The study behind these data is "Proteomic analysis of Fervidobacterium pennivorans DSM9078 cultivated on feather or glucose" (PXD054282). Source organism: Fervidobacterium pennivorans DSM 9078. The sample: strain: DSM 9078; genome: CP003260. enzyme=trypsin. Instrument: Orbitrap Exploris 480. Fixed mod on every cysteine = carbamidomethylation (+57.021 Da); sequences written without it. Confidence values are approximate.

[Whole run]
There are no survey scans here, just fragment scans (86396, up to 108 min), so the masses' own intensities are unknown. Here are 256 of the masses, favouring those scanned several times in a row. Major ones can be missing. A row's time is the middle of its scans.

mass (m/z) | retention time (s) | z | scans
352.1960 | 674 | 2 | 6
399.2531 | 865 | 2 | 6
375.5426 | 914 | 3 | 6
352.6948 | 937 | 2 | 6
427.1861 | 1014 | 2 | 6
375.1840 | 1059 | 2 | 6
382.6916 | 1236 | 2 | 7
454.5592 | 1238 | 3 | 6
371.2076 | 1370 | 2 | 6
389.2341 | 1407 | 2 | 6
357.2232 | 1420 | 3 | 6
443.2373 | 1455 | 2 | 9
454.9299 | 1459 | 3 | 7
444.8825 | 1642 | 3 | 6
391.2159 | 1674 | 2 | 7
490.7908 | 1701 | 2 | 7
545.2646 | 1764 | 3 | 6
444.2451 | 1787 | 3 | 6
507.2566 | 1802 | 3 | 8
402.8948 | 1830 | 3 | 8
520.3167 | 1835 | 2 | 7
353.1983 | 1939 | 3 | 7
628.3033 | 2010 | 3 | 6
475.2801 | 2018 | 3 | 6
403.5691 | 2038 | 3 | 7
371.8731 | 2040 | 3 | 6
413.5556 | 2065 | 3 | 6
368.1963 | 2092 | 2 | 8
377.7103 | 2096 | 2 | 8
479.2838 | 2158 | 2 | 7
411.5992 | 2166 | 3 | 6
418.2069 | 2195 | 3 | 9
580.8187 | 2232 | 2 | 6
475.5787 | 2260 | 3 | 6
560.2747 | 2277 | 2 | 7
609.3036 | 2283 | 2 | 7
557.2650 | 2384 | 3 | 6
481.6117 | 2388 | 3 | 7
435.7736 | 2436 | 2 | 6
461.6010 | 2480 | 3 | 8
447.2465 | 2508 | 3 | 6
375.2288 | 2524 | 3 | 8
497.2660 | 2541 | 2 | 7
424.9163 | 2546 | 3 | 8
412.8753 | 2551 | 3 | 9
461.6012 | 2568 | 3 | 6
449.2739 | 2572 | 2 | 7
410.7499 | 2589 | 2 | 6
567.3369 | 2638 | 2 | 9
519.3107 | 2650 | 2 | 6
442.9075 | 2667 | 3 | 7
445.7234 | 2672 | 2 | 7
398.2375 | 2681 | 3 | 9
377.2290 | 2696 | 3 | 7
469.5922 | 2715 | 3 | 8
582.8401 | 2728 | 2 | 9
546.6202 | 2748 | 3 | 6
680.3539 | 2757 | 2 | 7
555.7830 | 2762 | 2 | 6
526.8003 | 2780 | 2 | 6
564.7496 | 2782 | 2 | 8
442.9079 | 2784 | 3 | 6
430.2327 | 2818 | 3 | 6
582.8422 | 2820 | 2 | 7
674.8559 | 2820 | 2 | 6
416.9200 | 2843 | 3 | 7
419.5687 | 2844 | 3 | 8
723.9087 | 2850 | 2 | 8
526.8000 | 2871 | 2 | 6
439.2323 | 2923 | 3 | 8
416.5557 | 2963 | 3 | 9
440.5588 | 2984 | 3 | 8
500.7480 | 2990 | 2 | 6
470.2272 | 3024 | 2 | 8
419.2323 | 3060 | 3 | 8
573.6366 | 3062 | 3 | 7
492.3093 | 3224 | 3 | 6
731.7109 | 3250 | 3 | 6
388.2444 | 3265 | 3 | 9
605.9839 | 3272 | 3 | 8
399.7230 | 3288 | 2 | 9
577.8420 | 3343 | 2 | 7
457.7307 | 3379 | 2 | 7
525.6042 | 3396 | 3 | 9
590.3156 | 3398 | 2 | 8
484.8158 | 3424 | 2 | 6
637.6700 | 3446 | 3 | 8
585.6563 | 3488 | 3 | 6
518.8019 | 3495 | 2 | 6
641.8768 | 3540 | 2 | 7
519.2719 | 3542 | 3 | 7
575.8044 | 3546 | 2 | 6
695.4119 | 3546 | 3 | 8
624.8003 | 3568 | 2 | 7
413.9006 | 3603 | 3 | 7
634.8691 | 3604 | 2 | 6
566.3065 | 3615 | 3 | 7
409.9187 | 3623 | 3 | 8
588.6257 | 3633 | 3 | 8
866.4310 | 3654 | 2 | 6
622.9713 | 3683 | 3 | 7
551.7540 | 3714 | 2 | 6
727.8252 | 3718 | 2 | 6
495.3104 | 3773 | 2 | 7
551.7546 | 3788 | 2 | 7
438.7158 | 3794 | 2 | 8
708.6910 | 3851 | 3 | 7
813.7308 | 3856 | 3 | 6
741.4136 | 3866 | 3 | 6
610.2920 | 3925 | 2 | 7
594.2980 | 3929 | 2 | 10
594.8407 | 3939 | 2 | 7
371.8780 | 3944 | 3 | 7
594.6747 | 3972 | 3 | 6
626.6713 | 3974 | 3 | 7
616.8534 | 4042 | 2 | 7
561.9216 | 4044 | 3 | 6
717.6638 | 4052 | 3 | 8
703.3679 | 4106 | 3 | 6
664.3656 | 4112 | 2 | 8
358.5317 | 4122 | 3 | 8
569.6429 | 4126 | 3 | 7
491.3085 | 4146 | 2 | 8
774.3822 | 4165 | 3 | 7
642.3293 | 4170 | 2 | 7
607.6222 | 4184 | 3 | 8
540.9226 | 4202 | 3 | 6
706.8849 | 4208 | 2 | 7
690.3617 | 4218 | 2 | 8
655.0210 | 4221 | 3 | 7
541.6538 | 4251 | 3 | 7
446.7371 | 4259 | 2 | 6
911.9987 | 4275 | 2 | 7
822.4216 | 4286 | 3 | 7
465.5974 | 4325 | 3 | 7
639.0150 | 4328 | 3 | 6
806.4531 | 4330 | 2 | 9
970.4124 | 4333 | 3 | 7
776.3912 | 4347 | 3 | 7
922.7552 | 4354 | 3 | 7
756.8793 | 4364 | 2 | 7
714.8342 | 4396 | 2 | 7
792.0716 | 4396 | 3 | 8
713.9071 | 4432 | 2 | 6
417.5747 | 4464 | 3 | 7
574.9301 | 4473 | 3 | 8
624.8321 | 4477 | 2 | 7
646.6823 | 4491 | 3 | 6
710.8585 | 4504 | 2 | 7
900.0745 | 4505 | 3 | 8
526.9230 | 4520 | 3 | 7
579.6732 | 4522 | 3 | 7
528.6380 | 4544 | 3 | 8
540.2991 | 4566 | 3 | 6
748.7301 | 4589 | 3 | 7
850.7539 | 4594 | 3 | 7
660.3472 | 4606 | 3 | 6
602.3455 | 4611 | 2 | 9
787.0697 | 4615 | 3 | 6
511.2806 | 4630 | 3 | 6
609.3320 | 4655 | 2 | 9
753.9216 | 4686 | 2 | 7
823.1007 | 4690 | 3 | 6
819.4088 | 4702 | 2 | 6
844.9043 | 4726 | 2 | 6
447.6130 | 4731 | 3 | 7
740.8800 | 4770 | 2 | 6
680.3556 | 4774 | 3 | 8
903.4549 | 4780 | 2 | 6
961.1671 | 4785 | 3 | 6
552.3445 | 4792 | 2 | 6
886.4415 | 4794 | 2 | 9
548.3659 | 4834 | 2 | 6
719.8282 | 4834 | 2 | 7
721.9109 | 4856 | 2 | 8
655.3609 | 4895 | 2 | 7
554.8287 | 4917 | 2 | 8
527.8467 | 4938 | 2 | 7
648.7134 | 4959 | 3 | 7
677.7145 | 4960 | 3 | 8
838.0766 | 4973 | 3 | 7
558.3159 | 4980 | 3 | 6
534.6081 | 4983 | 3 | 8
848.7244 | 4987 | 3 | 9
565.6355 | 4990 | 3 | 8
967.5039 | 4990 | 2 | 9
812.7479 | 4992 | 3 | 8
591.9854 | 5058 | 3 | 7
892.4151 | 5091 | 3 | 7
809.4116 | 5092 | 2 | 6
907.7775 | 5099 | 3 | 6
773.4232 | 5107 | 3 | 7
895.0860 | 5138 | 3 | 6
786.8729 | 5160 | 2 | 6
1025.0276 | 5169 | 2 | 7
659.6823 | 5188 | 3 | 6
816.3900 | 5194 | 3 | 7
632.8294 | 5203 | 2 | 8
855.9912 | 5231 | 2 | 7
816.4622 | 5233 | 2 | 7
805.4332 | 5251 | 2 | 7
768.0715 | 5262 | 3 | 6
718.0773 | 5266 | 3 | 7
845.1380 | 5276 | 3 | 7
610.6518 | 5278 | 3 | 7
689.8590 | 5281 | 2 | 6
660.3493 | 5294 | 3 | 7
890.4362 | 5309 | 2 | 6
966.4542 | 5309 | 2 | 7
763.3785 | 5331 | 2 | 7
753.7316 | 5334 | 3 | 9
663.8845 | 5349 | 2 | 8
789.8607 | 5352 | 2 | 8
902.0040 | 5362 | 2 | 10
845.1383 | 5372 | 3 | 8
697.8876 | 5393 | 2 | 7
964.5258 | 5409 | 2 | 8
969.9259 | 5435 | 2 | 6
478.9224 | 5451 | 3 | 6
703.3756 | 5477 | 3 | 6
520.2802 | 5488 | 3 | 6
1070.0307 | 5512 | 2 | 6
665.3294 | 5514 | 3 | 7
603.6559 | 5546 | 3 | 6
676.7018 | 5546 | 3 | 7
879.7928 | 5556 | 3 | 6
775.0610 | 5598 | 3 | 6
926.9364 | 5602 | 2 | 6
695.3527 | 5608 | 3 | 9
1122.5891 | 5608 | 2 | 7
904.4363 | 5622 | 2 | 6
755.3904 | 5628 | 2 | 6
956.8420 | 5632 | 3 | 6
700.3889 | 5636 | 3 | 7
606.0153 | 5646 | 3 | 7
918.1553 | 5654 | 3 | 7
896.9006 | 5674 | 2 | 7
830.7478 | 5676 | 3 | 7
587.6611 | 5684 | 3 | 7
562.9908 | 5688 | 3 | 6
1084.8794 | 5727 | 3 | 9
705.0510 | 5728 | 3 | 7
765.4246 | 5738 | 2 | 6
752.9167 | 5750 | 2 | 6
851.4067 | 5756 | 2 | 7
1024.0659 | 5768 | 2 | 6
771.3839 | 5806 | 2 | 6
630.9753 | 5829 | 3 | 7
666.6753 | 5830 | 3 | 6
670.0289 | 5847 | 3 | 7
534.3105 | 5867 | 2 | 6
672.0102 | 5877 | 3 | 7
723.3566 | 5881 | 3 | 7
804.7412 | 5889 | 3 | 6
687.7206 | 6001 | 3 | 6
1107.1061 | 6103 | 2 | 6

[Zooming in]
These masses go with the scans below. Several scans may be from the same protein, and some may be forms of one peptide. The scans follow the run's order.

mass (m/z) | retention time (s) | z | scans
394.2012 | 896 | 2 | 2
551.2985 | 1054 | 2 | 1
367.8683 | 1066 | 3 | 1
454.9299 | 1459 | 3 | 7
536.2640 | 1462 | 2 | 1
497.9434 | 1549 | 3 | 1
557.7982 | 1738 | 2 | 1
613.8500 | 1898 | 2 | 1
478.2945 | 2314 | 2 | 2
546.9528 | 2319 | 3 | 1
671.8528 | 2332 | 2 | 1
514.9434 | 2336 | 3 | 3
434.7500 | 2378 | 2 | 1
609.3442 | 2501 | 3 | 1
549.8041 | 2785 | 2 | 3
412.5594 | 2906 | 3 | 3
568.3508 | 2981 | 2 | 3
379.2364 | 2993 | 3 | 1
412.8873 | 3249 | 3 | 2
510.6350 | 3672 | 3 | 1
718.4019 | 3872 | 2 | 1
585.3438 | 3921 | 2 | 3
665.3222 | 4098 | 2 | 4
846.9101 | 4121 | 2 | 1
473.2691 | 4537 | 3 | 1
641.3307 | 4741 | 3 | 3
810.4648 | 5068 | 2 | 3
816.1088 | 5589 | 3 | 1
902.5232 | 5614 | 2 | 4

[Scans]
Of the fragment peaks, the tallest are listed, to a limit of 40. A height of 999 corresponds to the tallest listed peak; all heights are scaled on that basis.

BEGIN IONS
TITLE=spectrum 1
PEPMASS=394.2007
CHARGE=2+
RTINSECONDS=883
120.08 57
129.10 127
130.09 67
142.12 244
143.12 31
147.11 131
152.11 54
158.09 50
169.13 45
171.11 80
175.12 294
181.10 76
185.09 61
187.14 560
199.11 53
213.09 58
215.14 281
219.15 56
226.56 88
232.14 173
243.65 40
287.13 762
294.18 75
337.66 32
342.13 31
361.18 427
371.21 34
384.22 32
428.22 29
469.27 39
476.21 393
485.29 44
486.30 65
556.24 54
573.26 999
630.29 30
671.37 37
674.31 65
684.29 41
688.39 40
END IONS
Ranked matches:
1. ITPDEGR, probability 0.99
Matched peaks: 158.09 (y_1-17); 171.11 (internal TP-28); 175.12 (y_1); 181.10 (internal TP-18); 185.09 (internal PD-28); 187.14 (a_2); 199.11 (internal TP); 213.09 (internal PD); 215.14 (b_2); 232.14 (y_2); 287.13 (y_5^2); 294.18 (b_3-18); 337.66 (y_6^2); 342.13 (internal PDE); 361.18 (y_3); 476.21 (y_4); 556.24 (y_5-17); 573.26 (y_5); 674.31 (y_6)

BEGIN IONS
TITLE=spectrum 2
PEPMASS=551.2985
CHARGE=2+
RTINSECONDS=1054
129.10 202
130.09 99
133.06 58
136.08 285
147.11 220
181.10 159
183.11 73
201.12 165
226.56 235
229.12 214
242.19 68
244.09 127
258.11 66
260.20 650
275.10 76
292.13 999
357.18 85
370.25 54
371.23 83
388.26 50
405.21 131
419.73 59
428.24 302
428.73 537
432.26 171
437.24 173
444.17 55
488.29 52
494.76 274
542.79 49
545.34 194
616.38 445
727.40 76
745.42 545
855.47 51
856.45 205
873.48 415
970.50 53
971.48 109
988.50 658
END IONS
Ranked matches:
1. IDQEAIREK, probability 0.99
Matched peaks: 129.10 (y_1-18); 130.09 (y_1-17); 147.11 (y_1); 201.12 (a_2); 229.12 (b_2); 244.09 (internal DQ); 258.11 (internal QE); 357.18 (b_3); 405.21 (b_7-17^2); 428.24 (y_7-18^2); 428.73 (y_7-17^2); 432.26 (y_3); 437.24 (y_7^2); 444.17 (internal DQEA); 494.76 (y_8^2); 542.79 (parent-17^2); 545.34 (y_4); 616.38 (y_5); 745.42 (y_6); 855.47 (y_7-18); 856.45 (y_7-17); 873.48 (y_7); 970.50 (y_8-18); 971.48 (y_8-17); 988.50 (y_8)

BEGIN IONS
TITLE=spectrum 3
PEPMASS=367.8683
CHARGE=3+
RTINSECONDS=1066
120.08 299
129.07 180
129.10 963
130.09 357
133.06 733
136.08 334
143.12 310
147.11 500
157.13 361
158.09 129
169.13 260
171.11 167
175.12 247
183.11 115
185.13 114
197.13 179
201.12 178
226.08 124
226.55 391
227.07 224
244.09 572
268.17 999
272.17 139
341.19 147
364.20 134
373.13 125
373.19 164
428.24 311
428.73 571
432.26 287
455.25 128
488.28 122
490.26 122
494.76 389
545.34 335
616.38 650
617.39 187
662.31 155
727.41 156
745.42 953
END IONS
The same neutral mass as scan 2, at another charge and at about the same time. The peaks in common include that scan's y_1, y_3, y_4, y_5, y_6 and y_8^2.
Ranked matches:
1. IDQEAIREK, probability 0.99
Matched peaks: 129.10 (y_1-18); 130.09 (y_1-17); 147.11 (y_1); 201.12 (a_2); 373.13 (internal DQE); 428.24 (y_7-18^2); 428.73 (y_7-17^2); 432.26 (y_3); 494.76 (y_8^2); 545.34 (y_4); 616.38 (y_5); 727.41 (y_6-18); 745.42 (y_6)

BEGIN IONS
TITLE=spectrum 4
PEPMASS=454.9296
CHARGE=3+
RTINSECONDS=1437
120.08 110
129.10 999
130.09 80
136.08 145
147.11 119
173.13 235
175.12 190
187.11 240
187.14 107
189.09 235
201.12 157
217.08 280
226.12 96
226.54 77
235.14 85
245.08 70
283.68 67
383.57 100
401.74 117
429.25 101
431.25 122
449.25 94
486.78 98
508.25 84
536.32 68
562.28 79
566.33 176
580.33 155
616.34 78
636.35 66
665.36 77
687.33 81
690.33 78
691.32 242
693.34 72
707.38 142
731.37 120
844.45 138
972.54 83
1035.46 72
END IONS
Ranked matches:
1. KYVKIDQEAIR, probability 0.99
Matched peaks: 136.08 (Imm-Y); 175.12 (y_1); 429.25 (b_7-18^2); 449.25 (parent-17^3); 486.78 (y_8^2); 536.32 (y_9^2); 616.34 (y_5); 731.37 (y_6); 844.45 (y_7); 972.54 (y_8)

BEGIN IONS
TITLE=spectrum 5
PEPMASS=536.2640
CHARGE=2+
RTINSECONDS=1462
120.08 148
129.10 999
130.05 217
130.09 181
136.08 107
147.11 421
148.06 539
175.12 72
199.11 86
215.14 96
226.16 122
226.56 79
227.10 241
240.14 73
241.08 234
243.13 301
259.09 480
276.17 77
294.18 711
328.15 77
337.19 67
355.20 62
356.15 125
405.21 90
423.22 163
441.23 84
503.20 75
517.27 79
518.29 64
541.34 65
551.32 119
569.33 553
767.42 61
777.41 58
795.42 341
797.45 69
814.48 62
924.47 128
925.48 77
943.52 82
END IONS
Ranked matches:
1. KPETLPEEE, probability 0.99
Matched peaks: 130.05 (y_1-18); 148.06 (y_1); 226.16 (b_2); 259.09 (y_2-18); 328.15 (internal PET); 337.19 (b_3-18); 355.20 (b_3); 356.15 (internal PEE); 441.23 (internal PETL); 503.20 (y_4); 541.34 (a_5); 551.32 (b_5-18); 569.33 (b_5); 777.41 (b_7-18); 795.42 (b_7); 924.47 (b_8)

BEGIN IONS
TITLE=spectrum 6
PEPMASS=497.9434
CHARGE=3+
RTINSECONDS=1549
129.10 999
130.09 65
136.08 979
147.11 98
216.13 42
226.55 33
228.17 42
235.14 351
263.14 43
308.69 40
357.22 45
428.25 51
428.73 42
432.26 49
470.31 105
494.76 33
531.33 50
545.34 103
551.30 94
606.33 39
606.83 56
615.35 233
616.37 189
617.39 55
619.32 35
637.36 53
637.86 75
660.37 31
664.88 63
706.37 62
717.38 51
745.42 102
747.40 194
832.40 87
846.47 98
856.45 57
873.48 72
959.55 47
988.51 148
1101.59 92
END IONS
Relative to scan 3, the neutral mass is about 390.23 Da heavier. The peaks in common include scan 3's y_1, y_3, y_4, y_5, y_6 and y_8^2.
Ranked matches:
1. YVKIDQEAIREK, probability 0.99
Matched peaks: 129.10 (y_1-18); 130.09 (y_1-17); 136.08 (Imm-Y); 147.11 (y_1); 228.17 (internal VK); 235.14 (a_2); 263.14 (b_2); 308.69 (y_5^2); 357.22 (internal KID); 428.73 (y_7-17^2); 432.26 (y_3); 494.76 (y_8^2); 545.34 (y_4); 551.30 (y_9^2); 606.33 (y_10-18^2); 606.83 (y_10-17^2); 615.35 (y_10^2); 616.37 (y_5); 664.88 (y_11^2); 745.42 (y_6); 747.40 (b_6); 856.45 (y_7-17); 873.48 (y_7); 988.51 (y_8); 1101.59 (y_9)

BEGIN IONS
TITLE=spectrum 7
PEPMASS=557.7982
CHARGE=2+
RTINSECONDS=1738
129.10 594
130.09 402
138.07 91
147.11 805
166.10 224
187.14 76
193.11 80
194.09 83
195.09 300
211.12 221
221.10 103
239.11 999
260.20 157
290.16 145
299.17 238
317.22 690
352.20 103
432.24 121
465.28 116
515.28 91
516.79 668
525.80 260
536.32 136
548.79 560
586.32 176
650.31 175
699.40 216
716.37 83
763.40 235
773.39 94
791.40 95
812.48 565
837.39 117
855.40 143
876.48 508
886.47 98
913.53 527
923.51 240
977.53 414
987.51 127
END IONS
Ranked matches:
1. HTLLAM[Oxidation]DGIK, probability 0.99
Matched peaks: 129.10 (y_1-18); 130.09 (y_1-17); 147.11 (y_1); 211.12 (a_2); 221.10 (b_2-18); 239.11 (b_2); 260.20 (y_2); 317.22 (y_3); 352.20 (b_3); 432.24 (y_4); 465.28 (b_4); 515.28 (y_5-64); 525.80 (parent-64^2); 536.32 (b_5); 548.79 (parent-18^2); 586.32 (y_6-64); 650.31 (y_6); 699.40 (y_7-64); 763.40 (y_7); 791.40 (b_8-64); 812.48 (y_8-64); 837.39 (b_8-18); 855.40 (b_8); 876.48 (y_8); 913.53 (y_9-64); 977.53 (y_9)

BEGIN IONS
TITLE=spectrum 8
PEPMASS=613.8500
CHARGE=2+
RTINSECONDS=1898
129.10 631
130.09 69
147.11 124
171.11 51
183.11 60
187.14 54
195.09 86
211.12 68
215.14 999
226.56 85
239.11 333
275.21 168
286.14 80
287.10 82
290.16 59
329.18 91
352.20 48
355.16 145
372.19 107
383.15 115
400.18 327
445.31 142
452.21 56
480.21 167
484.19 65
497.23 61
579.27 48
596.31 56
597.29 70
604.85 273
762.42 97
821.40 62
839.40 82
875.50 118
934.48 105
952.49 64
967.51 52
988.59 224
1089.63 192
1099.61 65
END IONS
Relative to scan 7, this peptide measures about 112.10 Da heavier. Shared peaks include that scan's b_2, b_3 and y_1. Moved by the same mass: that scan's y_6 to 762.42 (y_7 here), y_7 to 875.50 (y_8 here), y_8 to 988.59 (y_9 here), y_9 to 1089.63 (y_10 here).
Ranked matches:
1. HTLLAMDGIKK, probability 0.99
Matched peaks: 129.10 (y_1-18); 130.09 (y_1-17); 147.11 (y_1); 211.12 (a_2); 239.11 (b_2); 275.21 (y_2); 286.14 (internal DGI); 352.20 (b_3); 445.31 (y_4); 604.85 (parent-18^2); 762.42 (y_7); 821.40 (b_8-18); 839.40 (b_8); 875.50 (y_8); 934.48 (b_9-18); 952.49 (b_9); 988.59 (y_9); 1089.63 (y_10)

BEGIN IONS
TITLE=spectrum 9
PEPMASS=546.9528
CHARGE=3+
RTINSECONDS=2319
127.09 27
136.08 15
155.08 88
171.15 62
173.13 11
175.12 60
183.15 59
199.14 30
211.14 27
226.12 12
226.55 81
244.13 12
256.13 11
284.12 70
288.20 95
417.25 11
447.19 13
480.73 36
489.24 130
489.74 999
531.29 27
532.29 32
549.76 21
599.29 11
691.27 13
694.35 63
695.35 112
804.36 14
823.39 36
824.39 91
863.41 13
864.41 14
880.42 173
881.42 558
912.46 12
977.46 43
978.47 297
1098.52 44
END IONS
Ranked matches:
1. VVAATVGEDEHSVGLR, probability 0.90
Matched peaks: 171.15 (a_2); 175.12 (y_1); 199.14 (b_2); 288.20 (y_2); 549.76 (y_10^2); 599.29 (y_11^2); 912.46 (y_8); 1098.52 (y_10)
Looks chimeric with: IPGEYNELR/2 at m/z 545.78, with 211.14 (b_2); 417.25 (y_3); 531.29 (y_4); 694.35 (y_5); 823.39 (y_6); 880.42 (y_7); 977.46 (y_8)

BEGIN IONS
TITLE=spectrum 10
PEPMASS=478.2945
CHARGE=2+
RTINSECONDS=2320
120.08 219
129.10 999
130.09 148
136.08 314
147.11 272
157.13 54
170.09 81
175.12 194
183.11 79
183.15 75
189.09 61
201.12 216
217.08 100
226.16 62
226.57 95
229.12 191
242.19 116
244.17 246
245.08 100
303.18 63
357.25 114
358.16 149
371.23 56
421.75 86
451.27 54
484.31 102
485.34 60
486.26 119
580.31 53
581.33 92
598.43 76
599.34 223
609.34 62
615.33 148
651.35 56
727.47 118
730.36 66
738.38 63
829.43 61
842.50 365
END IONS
Ranked matches:
1. IDELKLPK, probability 0.99
Matched peaks: 129.10 (y_1-18); 130.09 (y_1-17); 147.11 (y_1); 201.12 (a_2); 217.08 (internal DE-28); 226.16 (y_2-18); 229.12 (b_2); 242.19 (internal LK); 244.17 (y_2); 245.08 (internal DE); 357.25 (y_3); 358.16 (b_3); 371.23 (internal ELK); 421.75 (y_7^2); 484.31 (internal ELKL); 485.34 (y_4); 486.26 (internal DELK); 581.33 (b_5-18); 598.43 (y_5); 599.34 (b_5); 727.47 (y_6); 842.50 (y_7)

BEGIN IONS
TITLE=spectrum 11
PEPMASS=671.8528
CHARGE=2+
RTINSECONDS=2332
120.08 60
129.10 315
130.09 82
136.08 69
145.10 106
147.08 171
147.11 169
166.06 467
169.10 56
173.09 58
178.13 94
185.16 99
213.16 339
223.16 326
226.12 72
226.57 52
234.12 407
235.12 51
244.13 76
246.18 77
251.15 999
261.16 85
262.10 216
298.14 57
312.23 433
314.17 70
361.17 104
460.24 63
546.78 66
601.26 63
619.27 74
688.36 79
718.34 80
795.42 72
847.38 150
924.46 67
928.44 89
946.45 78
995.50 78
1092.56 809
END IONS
Ranked matches:
1. LHPAEGTYVEVK, probability 0.99
Matched peaks: 129.10 (y_1-18); 130.09 (y_1-17); 136.08 (Imm-Y); 147.11 (y_1); 169.10 (internal PA); 223.16 (a_2); 246.18 (y_2); 251.15 (b_2); 298.14 (internal PAE); 546.78 (y_10^2); 619.27 (internal PAEGTY); 795.42 (y_7); 924.46 (y_8); 995.50 (y_9); 1092.56 (y_10)

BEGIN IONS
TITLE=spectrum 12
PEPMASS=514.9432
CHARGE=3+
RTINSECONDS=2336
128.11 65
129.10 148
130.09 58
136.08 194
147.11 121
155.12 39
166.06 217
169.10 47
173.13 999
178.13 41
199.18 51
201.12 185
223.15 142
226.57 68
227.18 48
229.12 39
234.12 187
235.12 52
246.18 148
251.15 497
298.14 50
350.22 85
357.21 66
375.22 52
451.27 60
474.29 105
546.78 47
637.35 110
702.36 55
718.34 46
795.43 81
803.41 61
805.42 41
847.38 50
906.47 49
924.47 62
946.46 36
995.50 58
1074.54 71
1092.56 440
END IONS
Relative to scan 11, this peptide measures about 200.12 Da heavier. The peaks in common include scan 11's y_1, y_2, y_7, y_8, y_9, y_10 and y_10^2. Shifted by that mass: that scan's b_2 to 451.27 (b_4 here).
Ranked matches:
1. TVLHPAEGTYVEVK, probability 0.99
Matched peaks: 129.10 (y_1-18); 130.09 (y_1-17); 136.08 (Imm-Y); 147.11 (y_1); 169.10 (internal PA); 173.13 (a_2); 201.12 (b_2); 223.15 (internal LH-28); 229.12 (internal VE); 235.12 (internal HP); 246.18 (y_2); 251.15 (internal LH); 298.14 (internal PAE); 350.22 (internal VLH); 357.21 (y_3-18); 375.22 (y_3); 451.27 (b_4); 474.29 (y_4); 546.78 (y_10^2); 637.35 (y_5); 795.43 (y_7); 805.42 (b_8); 906.47 (b_9); 924.47 (y_8); 995.50 (y_9); 1074.54 (y_10-18); 1092.56 (y_10)

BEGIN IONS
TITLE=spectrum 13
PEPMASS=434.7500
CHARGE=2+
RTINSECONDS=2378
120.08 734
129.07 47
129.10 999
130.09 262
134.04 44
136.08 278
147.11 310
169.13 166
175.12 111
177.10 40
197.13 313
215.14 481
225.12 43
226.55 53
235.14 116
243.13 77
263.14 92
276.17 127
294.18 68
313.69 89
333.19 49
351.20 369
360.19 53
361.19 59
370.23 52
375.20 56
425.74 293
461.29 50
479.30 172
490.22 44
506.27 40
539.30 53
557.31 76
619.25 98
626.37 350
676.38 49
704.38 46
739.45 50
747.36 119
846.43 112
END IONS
Ranked matches:
1. ELFKGFK, probability 0.99
Matched peaks: 120.08 (Imm-F); 129.10 (y_1-18); 130.09 (y_1-17); 147.11 (y_1); 215.14 (a_2); 225.12 (b_2-18); 243.13 (b_2); 276.17 (y_2-18); 294.18 (y_2); 313.69 (y_5^2); 333.19 (y_3-18); 351.20 (y_3); 370.23 (y_6^2); 425.74 (parent-18^2); 461.29 (y_4-18); 479.30 (y_4); 557.31 (b_5-18); 626.37 (y_5); 704.38 (b_6-18); 739.45 (y_6)

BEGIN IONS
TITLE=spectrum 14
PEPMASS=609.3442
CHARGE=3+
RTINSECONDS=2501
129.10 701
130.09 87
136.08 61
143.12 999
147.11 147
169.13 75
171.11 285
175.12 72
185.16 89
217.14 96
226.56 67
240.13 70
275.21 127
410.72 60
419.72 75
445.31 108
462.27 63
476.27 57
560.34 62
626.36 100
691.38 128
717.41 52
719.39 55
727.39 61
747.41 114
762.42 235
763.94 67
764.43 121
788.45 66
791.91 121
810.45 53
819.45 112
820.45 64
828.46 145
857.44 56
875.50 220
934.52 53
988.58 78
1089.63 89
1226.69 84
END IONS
Relative to scan 8, the neutral mass is about 599.33 Da heavier. The peaks in common include that scan's y_1, y_2, y_4, y_7, y_8, y_9 and y_10.
Ranked matches:
1. GIETAKHTLLAMDGIKK, probability 0.99
Matched peaks: 129.10 (y_1-18); 130.09 (y_1-17); 143.12 (a_2); 147.11 (y_1); 171.11 (b_2); 275.21 (y_2); 410.72 (b_8-18^2); 419.72 (b_8^2); 445.31 (y_4); 476.27 (b_9^2); 560.34 (y_5); 691.38 (y_6); 719.39 (b_7-18); 762.42 (y_7); 763.94 (y_14^2); 819.45 (y_15-18^2); 828.46 (y_15^2); 875.50 (y_8); 988.58 (y_9); 1089.63 (y_10); 1226.69 (y_11)

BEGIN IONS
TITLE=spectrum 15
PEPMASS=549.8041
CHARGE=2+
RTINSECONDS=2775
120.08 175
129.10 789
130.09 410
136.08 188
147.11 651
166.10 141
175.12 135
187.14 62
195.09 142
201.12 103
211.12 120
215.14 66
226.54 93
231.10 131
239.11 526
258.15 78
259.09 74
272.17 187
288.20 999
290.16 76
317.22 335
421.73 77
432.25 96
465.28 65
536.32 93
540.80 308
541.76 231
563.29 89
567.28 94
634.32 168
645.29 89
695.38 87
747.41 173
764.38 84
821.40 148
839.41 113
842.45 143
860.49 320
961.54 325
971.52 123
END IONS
Against scan 7, this peptide measures about 15.99 Da lighter. The peaks in common include that scan's b_2, b_4, b_5, y_1, y_3 and y_4. Moved by the same mass: scan 7's b_8 to 839.41, y_6 to 634.32, y_7 to 747.41, y_8 to 860.49, y_9 to 961.54.
Ranked matches:
1. HTLLAMDGIK, probability 0.99
Matched peaks: 129.10 (y_1-18); 130.09 (y_1-17); 147.11 (y_1); 187.14 (internal TL-28); 211.12 (a_2); 215.14 (internal TL); 239.11 (b_2); 317.22 (y_3); 432.25 (y_4); 465.28 (b_4); 536.32 (b_5); 540.80 (parent-18^2); 563.29 (y_5); 634.32 (y_6); 747.41 (y_7); 764.38 (b_7-18); 821.40 (b_8-18); 839.41 (b_8); 860.49 (y_8); 961.54 (y_9)

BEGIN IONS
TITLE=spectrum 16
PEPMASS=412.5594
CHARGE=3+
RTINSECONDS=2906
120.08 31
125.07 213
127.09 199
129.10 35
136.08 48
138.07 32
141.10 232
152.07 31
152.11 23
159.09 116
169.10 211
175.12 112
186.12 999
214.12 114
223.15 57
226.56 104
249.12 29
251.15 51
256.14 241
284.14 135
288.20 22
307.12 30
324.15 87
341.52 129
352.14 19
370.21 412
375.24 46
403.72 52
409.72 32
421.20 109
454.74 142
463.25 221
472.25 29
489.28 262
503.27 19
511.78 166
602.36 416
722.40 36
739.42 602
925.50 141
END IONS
Ranked matches:
1. NVPWHINSIR, probability 0.99
Matched peaks: 159.09 (Imm-W); 175.12 (y_1); 186.12 (a_2); 214.12 (b_2); 223.15 (internal HI-28); 251.15 (internal HI); 256.14 (internal PW-28); 284.14 (internal PW); 288.20 (y_2); 324.15 (internal WH); 341.52 (y_8^3); 370.21 (y_6^2); 421.20 (internal PWH); 454.74 (y_7-17^2); 463.25 (y_7^2); 472.25 (y_4-17); 489.28 (y_4); 503.27 (y_8-17^2); 511.78 (y_8^2); 602.36 (y_5); 722.40 (y_6-17); 739.42 (y_6); 925.50 (y_7)

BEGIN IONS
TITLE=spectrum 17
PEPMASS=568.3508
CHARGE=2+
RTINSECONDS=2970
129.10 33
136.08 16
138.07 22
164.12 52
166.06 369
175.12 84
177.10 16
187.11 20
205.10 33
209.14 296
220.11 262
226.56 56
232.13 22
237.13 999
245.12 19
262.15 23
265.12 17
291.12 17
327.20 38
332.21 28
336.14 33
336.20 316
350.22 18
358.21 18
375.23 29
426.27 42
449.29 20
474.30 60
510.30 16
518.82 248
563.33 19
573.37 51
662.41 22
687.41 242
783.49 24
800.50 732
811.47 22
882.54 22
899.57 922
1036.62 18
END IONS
Ranked matches:
1. VHVLNVVLSR, probability 0.99
Matched peaks: 175.12 (y_1); 209.14 (a_2); 237.13 (b_2); 245.12 (y_2-17); 262.15 (y_2); 327.20 (internal VLN); 336.20 (b_3); 350.22 (internal HVL); 358.21 (y_3-17); 375.23 (y_3); 426.27 (internal VLNV); 449.29 (b_4); 474.30 (y_4); 510.30 (y_9-17^2); 518.82 (y_9^2); 563.33 (b_5); 573.37 (y_5); 687.41 (y_6); 800.50 (y_7); 882.54 (y_8-17); 899.57 (y_8); 1036.62 (y_9)

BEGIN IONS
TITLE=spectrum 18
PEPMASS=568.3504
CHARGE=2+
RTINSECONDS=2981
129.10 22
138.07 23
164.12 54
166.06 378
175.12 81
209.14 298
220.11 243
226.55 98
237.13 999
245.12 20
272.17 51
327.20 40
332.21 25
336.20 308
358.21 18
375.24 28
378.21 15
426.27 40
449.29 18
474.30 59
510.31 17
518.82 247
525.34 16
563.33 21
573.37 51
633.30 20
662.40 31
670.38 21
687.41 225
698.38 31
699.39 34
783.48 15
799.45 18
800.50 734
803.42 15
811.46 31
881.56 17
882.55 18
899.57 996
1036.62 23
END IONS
Same precursor as scan 17 and at about the same time. The peaks in common include scan 17's y_3, y_4, y_5, y_6, y_7, y_8, y_9 and y_9^2.
Ranked matches:
1. VHVLNVVLSR, probability 0.99
Matched peaks: 175.12 (y_1); 209.14 (a_2); 237.13 (b_2); 245.12 (y_2-17); 327.20 (internal VLN); 336.20 (b_3); 358.21 (y_3-17); 375.24 (y_3); 426.27 (internal VLNV); 449.29 (b_4); 474.30 (y_4); 510.31 (y_9-17^2); 518.82 (y_9^2); 563.33 (b_5); 573.37 (y_5); 662.40 (b_6); 670.38 (y_6-17); 687.41 (y_6); 800.50 (y_7); 881.56 (y_8-18); 899.57 (y_8); 1036.62 (y_9)

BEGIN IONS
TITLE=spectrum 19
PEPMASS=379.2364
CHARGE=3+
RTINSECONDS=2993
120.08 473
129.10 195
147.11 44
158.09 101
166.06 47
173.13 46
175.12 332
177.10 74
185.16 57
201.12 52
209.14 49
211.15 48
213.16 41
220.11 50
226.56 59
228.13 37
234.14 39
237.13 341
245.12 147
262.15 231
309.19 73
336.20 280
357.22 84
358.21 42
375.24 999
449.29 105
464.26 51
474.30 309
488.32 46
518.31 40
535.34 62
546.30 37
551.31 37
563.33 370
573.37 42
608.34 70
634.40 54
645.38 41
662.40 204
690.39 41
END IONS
The same neutral mass as scan 17, in a different charge state and at about the same time. The peaks in common include that scan's b_3, b_4, b_5, y_1, y_2, y_3, y_4 and y_5.
Ranked matches:
1. VHVLNVVLSR, probability 0.99
Matched peaks: 158.09 (y_1-17); 173.13 (internal LS-28); 175.12 (y_1); 185.16 (internal VL-28); 201.12 (internal LS); 209.14 (a_2); 213.16 (internal VL); 228.13 (internal LN); 237.13 (b_2); 245.12 (y_2-17); 262.15 (y_2); 336.20 (b_3); 357.22 (y_3-18); 358.21 (y_3-17); 375.24 (y_3); 449.29 (b_4); 464.26 (internal HVLN); 474.30 (y_4); 535.34 (a_5); 546.30 (b_5-17); 563.33 (b_5); 573.37 (y_5); 634.40 (a_6); 662.40 (b_6)

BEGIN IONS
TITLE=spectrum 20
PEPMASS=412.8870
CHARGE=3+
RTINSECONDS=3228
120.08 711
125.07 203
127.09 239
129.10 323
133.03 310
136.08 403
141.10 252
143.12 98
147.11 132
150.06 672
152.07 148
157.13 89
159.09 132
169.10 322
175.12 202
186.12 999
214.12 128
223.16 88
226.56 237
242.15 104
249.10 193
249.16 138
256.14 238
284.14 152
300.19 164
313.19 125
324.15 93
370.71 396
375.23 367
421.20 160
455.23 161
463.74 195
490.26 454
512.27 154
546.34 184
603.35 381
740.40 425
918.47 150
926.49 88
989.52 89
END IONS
Relative to scan 16, this peptide measures about 0.98 Da heavier. Recurring here: scan 16's b_2 and y_1. Shifted by that mass, divided by the ion's charge: scan 16's y_4 to 490.26, y_5 to 603.35, y_6 to 740.40, y_6^2 to 370.71, y_7 to 926.49.
Ranked matches:
1. NVPWHIN[Deamidated]SIR, probability 0.99
Matched peaks: 159.09 (Imm-W); 175.12 (y_1); 186.12 (a_2); 214.12 (b_2); 256.14 (internal PW-28); 284.14 (internal PW); 324.15 (internal WH); 370.71 (y_6^2); 375.23 (y_3); 421.20 (internal PWH); 455.23 (y_7-17^2); 463.74 (y_7^2); 490.26 (y_4); 512.27 (y_8^2); 603.35 (y_5); 740.40 (y_6); 926.49 (y_7)

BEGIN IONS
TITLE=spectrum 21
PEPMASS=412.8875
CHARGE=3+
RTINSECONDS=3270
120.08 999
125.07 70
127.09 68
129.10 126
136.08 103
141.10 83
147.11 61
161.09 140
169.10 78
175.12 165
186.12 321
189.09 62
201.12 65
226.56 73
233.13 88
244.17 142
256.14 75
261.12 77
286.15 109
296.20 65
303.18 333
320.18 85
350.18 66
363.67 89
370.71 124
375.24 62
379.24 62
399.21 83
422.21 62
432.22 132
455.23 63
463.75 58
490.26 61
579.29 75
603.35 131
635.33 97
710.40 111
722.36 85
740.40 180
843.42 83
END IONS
The same precursor as scan 20. Recurring here: scan 20's y_1, y_3, y_4, y_5, y_6, y_6^2 and y_7^2.
Ranked matches:
1. NVPWHIN[Deamidated]SIR, probability 0.98
Matched peaks: 175.12 (y_1); 186.12 (a_2); 370.71 (y_6^2); 375.24 (y_3); 455.23 (y_7-17^2); 463.75 (y_7^2); 490.26 (y_4); 603.35 (y_5); 740.40 (y_6)

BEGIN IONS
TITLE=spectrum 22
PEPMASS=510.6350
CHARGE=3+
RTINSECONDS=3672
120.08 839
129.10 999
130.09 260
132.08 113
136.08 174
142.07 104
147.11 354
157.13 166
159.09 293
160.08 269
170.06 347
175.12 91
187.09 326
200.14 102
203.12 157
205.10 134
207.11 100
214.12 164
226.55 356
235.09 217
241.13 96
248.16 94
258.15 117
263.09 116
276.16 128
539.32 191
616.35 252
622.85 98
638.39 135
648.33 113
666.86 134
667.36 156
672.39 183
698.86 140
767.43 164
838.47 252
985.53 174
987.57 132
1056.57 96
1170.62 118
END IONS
Ranked matches:
1. AKVPFEIKIDELK, probability 0.65
Matched peaks: 120.08 (Imm-F); 129.10 (y_1-18); 130.09 (y_1-17); 147.11 (y_1); 200.14 (b_2); 616.35 (y_10^2); 987.57 (y_8)
Looks chimeric with: MMVNAFAEVYKTK/3 at m/z 511.26, with 248.16 (y_2); 263.09 (b_2); 539.32 (y_4); 638.39 (y_5); 767.43 (y_6); 838.47 (y_7); 985.53 (y_8); 1056.57 (y_9); 1170.62 (y_10)

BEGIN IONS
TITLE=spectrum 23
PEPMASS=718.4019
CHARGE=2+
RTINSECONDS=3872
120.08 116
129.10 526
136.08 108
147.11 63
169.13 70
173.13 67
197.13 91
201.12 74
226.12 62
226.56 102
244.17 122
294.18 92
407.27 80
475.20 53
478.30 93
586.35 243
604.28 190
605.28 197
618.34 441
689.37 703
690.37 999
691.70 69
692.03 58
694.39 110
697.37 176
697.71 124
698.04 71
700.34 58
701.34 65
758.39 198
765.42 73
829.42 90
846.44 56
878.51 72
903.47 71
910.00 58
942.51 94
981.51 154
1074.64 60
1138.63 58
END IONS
Ranked matches:
1. TVPPVIAPLPEM[Oxidation]R, probability 0.85
Matched peaks: 173.13 (a_2); 201.12 (b_2); 586.35 (y_11-64^2); 618.34 (y_11^2); 694.39 (y_6-64); 758.39 (y_6); 765.42 (y_7-64); 829.42 (y_7); 878.51 (y_8-64); 942.51 (y_8); 1138.63 (y_10)

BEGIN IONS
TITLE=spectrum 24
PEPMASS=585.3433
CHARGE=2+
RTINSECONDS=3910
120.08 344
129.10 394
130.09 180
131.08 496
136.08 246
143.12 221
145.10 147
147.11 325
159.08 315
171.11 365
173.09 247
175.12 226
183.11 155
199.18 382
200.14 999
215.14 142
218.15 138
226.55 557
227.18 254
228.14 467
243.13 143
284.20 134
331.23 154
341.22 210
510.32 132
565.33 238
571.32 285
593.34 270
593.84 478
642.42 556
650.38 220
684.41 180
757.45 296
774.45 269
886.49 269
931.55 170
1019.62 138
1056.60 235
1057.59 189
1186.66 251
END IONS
Ranked matches:
1. LGLEDPTIIAK, probability 0.99
Matched peaks: 129.10 (y_1-18); 130.09 (y_1-17); 143.12 (a_2); 147.11 (y_1); 171.11 (b_2); 200.14 (y_2-18); 218.15 (y_2); 284.20 (b_3); 331.23 (y_3); 642.42 (y_6); 757.45 (y_7); 886.49 (y_8); 1056.60 (y_10)

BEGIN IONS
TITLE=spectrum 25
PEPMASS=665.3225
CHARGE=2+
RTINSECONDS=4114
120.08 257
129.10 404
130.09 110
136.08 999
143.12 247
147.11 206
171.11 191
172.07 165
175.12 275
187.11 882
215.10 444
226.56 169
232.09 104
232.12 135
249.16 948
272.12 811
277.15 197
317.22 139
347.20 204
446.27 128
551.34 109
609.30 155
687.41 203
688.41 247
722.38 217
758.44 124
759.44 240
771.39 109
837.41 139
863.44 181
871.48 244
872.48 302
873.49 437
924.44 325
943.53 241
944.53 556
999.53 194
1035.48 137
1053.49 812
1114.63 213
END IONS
Ranked matches:
1. YIESDLFDATR, probability 0.99
Matched peaks: 120.08 (Imm-F); 136.08 (Imm-Y); 175.12 (y_1); 249.16 (a_2); 277.15 (b_2); 347.20 (y_3); 609.30 (y_5); 722.38 (y_6); 837.41 (y_7); 924.44 (y_8); 1035.48 (y_9-18); 1053.49 (y_9)
Looks chimeric with: DVGLANAGAIEGLK/2 at m/z 664.36, with 147.11 (y_1); 215.10 (b_2); 272.12 (b_3); 317.22 (y_3); 446.27 (y_4); 687.41 (y_7); 758.44 (y_8); 872.48 (y_9); 943.53 (y_10)

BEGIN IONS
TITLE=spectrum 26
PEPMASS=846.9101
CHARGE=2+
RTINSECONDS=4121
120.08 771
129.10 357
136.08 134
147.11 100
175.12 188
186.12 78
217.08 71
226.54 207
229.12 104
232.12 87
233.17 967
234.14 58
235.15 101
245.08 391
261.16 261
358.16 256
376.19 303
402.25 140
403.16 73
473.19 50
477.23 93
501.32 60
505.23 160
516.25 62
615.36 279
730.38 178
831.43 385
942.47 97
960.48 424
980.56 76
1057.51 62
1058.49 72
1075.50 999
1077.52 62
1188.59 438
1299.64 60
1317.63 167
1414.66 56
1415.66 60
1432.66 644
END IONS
Ranked matches:
1. FIDELDETDNVNLR, probability 0.99
Matched peaks: 120.08 (Imm-F); 175.12 (y_1); 217.08 (internal TD); 229.12 (internal ID); 233.17 (a_2); 245.08 (internal DE); 261.16 (b_2); 358.16 (internal IDE); 376.19 (b_3); 402.25 (y_3); 477.23 (a_4); 501.32 (y_4); 505.23 (b_4); 615.36 (y_5); 730.38 (y_6); 831.43 (y_7); 942.47 (y_8-18); 960.48 (y_8); 1075.50 (y_9); 1188.59 (y_10); 1317.63 (y_11); 1414.66 (y_12-18); 1415.66 (y_12-18 iso1); 1432.66 (y_12)

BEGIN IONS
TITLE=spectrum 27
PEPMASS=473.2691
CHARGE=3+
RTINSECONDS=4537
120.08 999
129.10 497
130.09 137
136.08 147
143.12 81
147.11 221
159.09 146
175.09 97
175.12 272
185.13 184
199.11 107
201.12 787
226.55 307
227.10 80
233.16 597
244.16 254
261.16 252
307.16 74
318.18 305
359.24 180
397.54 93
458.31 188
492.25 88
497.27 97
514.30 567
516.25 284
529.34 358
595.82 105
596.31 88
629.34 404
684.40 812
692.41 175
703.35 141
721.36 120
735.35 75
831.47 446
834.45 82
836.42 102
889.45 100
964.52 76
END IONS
Ranked matches:
1. MRIDLPYAVALR, probability 0.99
Matched peaks: 136.08 (Imm-Y); 175.12 (y_1); 359.24 (y_3); 458.31 (y_4); 516.25 (b_4); 529.34 (y_5); 629.34 (b_5); 692.41 (y_6); 889.45 (b_7)

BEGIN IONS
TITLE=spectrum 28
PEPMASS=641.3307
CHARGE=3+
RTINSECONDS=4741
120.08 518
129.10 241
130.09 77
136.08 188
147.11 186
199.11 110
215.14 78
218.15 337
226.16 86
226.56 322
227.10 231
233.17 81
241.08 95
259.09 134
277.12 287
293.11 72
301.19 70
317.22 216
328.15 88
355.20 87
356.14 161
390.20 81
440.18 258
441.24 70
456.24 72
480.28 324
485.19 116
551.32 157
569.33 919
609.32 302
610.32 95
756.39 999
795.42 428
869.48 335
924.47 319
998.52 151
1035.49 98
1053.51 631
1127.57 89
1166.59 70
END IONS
Compared with scan 5, this peptide measures about 850.46 Da heavier. Recurring here: that scan's b_2, b_3, b_5, b_7 and b_8. Shifted by that mass: that scan's y_1 to 998.52 (y_8 here).
Ranked matches:
1. KPETLPEEEIFEYVAK, probability 0.99
Matched peaks: 120.08 (Imm-F); 129.10 (y_1-18); 130.09 (y_1-17); 136.08 (Imm-Y); 147.11 (y_1); 199.11 (internal PE-28); 215.14 (internal TL); 218.15 (y_2); 226.16 (b_2); 227.10 (internal PE); 241.08 (internal EE-18); 259.09 (internal EE); 277.12 (internal FE); 293.11 (internal EY); 317.22 (y_3); 328.15 (internal PET); 355.20 (b_3); 356.14 (internal PEE); 390.20 (internal EIF); 440.18 (internal FEY); 441.24 (internal PETL); 456.24 (b_4); 480.28 (y_4); 485.19 (internal PEEE); 551.32 (b_5-18); 569.33 (b_5); 609.32 (y_5); 756.39 (y_6); 795.42 (b_7); 869.48 (y_7); 924.47 (b_8); 998.52 (y_8); 1035.49 (b_9-18); 1053.51 (b_9); 1127.57 (y_9); 1166.59 (b_10)

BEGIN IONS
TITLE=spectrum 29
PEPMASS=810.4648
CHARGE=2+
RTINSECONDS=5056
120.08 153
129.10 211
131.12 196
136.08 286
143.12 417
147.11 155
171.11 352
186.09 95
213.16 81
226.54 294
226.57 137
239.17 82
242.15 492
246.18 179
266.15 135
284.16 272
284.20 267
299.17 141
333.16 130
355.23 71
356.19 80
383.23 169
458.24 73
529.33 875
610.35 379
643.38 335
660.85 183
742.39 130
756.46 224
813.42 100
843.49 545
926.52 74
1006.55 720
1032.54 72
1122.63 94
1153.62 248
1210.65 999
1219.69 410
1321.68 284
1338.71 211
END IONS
Ranked matches:
1. LSTVPPVIAPLPEMR, probability 0.90
Matched peaks: 284.16 (b_3-18); 383.23 (b_4-18); 610.35 (y_11^2); 742.39 (y_6); 813.42 (y_7); 926.52 (y_8); 1122.63 (y_10); 1219.69 (y_11)

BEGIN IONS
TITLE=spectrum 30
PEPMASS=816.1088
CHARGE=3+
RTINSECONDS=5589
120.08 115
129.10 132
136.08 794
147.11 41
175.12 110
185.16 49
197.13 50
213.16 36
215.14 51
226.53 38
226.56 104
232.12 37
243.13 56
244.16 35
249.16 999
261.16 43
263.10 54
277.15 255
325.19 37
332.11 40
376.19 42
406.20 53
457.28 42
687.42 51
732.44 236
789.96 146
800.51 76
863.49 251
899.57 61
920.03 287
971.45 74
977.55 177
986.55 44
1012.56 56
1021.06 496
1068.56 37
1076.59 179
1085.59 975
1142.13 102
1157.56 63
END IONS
Against scan 17, this peptide measures about 1310.62 Da heavier. Shared peaks include that scan's y_1, y_6 and y_8.
Ranked matches:
1. YIESDLFDATRVHVLNVVLSR, probability 0.99
Matched peaks: 120.08 (Imm-F); 136.08 (Imm-Y); 175.12 (y_1); 185.16 (internal VL-28); 213.16 (internal VL); 215.14 (internal IE-28); 243.13 (internal IE); 249.16 (a_2); 261.16 (internal LF); 263.10 (internal FD); 277.15 (b_2); 332.11 (internal ESD); 376.19 (internal DLF); 406.20 (b_3); 457.28 (y_4-17); 687.42 (y_6); 732.44 (y_13^2); 789.96 (y_14^2); 863.49 (y_15^2); 899.57 (y_8); 920.03 (y_16^2); 977.55 (y_17^2); 1012.56 (y_18-17^2); 1021.06 (y_18^2); 1076.59 (y_19-18^2); 1085.59 (y_19^2); 1142.13 (y_20^2)

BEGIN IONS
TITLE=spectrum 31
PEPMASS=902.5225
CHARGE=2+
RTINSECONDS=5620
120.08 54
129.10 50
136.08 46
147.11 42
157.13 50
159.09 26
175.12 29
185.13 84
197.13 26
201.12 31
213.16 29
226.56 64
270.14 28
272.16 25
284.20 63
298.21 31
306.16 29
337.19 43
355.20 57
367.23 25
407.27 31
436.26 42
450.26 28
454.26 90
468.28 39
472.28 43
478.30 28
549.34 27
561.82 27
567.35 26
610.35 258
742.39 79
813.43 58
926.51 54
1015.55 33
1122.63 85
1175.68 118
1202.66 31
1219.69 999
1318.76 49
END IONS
Against scan 29, the neutral mass is about 184.12 Da heavier. Shared peaks include that scan's y_6, y_7, y_8, y_10, y_11 and y_11^2.
Ranked matches:
1. IALSTVPPVIAPLPEMR, probability 0.99
Matched peaks: 157.13 (a_2); 175.12 (y_1); 185.13 (b_2); 197.13 (internal VP); 201.12 (internal LS); 213.16 (internal VI); 272.16 (internal ALS); 284.20 (internal VIA); 298.21 (b_3); 306.16 (y_2); 367.23 (b_4-18); 407.27 (internal PPVI); 468.28 (b_5-18); 478.30 (internal PPVIA); 561.82 (y_10^2); 567.35 (b_6-18); 610.35 (y_11^2); 742.39 (y_6); 813.43 (y_7); 926.51 (y_8); 1122.63 (y_10); 1202.66 (y_11-17); 1219.69 (y_11); 1318.76 (y_12)

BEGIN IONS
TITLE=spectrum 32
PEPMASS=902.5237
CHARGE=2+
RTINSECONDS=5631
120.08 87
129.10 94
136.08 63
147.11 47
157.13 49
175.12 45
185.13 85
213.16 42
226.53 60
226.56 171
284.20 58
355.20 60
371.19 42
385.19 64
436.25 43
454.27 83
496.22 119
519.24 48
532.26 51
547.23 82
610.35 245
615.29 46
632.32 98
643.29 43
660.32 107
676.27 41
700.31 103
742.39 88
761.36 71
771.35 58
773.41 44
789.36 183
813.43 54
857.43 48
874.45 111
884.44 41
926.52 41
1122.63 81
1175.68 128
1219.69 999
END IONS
The same precursor as scan 31 and at about the same time. The peaks in common include scan 31's b_2, y_1, y_6, y_7, y_8, y_10, y_11 and y_11^2.
Ranked matches:
1. IALSTVPPVIAPLPEMR, probability 0.99
Matched peaks: 157.13 (a_2); 175.12 (y_1); 185.13 (b_2); 213.16 (internal VI); 284.20 (internal VIA); 532.26 (y_4); 610.35 (y_11^2); 742.39 (y_6); 813.43 (y_7); 926.52 (y_8); 1122.63 (y_10); 1219.69 (y_11)

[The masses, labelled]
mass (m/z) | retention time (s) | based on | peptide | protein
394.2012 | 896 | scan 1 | ITPDEGR | Cobalamin binding protein (H9UEU9)
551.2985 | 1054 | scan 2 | IDQEAIREK | Cobalamin binding protein (H9UEU9)
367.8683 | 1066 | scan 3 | IDQEAIREK | Cobalamin binding protein (H9UEU9)
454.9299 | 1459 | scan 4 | KYVKIDQEAIR | Cobalamin binding protein (H9UEU9)
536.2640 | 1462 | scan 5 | KPETLPEEE | Cobalamin binding protein (H9UEU9)
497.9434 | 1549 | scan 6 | YVKIDQEAIREK | Cobalamin binding protein (H9UEU9)
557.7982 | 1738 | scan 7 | HTLLAM[Oxidation]DGIK | Cobalamin binding protein (H9UEU9)
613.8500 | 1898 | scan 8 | HTLLAMDGIKK | Cobalamin binding protein (H9UEU9)
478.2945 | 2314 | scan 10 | IDELKLPK | Cobalamin binding protein (H9UEU9)
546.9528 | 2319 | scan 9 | VVAATVGEDEHSVGLR | Cobalamin binding protein (H9UEU9)
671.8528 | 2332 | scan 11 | LHPAEGTYVEVK | Cobalamin binding protein (H9UEU9)
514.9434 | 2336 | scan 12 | TVLHPAEGTYVEVK | Cobalamin binding protein (H9UEU9)
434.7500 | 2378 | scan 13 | ELFKGFK | Cobalamin binding protein (H9UEU9)
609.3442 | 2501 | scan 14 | GIETAKHTLLAMDGIKK | Cobalamin binding protein (H9UEU9)
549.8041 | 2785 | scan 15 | HTLLAMDGIK | Cobalamin binding protein (H9UEU9)
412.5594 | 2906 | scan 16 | NVPWHINSIR | Cobalamin binding protein (H9UEU9)
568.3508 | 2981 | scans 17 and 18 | VHVLNVVLSR | Cobalamin binding protein (H9UEU9)
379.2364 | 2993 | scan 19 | VHVLNVVLSR | Cobalamin binding protein (H9UEU9)
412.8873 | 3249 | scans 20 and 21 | NVPWHIN[Deamidated]SIR | Cobalamin binding protein (H9UEU9)
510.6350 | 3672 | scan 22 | AKVPFEIKIDELK (uncertain) | Cobalamin binding protein (H9UEU9), if the peptide is right
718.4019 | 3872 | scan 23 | TVPPVIAPLPEM[Oxidation]R | Cobalamin binding protein (H9UEU9)
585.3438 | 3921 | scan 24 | LGLEDPTIIAK | Cobalamin binding protein (H9UEU9)
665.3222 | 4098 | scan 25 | YIESDLFDATR | Cobalamin binding protein (H9UEU9)
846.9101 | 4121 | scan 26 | FIDELDETDNVNLR | Cobalamin binding protein (H9UEU9)
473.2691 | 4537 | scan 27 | MRIDLPYAVALR | Cobalamin binding protein (H9UEU9)
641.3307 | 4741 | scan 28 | KPETLPEEEIFEYVAK | Cobalamin binding protein (H9UEU9)
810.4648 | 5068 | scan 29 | LSTVPPVIAPLPEMR | Cobalamin binding protein (H9UEU9)
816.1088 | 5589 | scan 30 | YIESDLFDATRVHVLNVVLSR | Cobalamin binding protein (H9UEU9)
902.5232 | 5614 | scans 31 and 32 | IALSTVPPVIAPLPEMR | Cobalamin binding protein (H9UEU9)

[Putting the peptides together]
- Scans 1, 2, 3, 4, 5, 6, 7, 8, 9, 10, 11, 12, 13, 14, 15, 16, 17, 18, 19, 20, 21, 23, 24, 25, 26, 27, 28, 29, 30, 31 and 32: 24 peptides of Cobalamin binding protein (Ferpe_1994, H9UEU9). These scans cover residues 257-290, 299-319, 329-374, 475-488, 537-561, 570-593 and 598-613 of its 732 residues. Scan 22 may belong here too.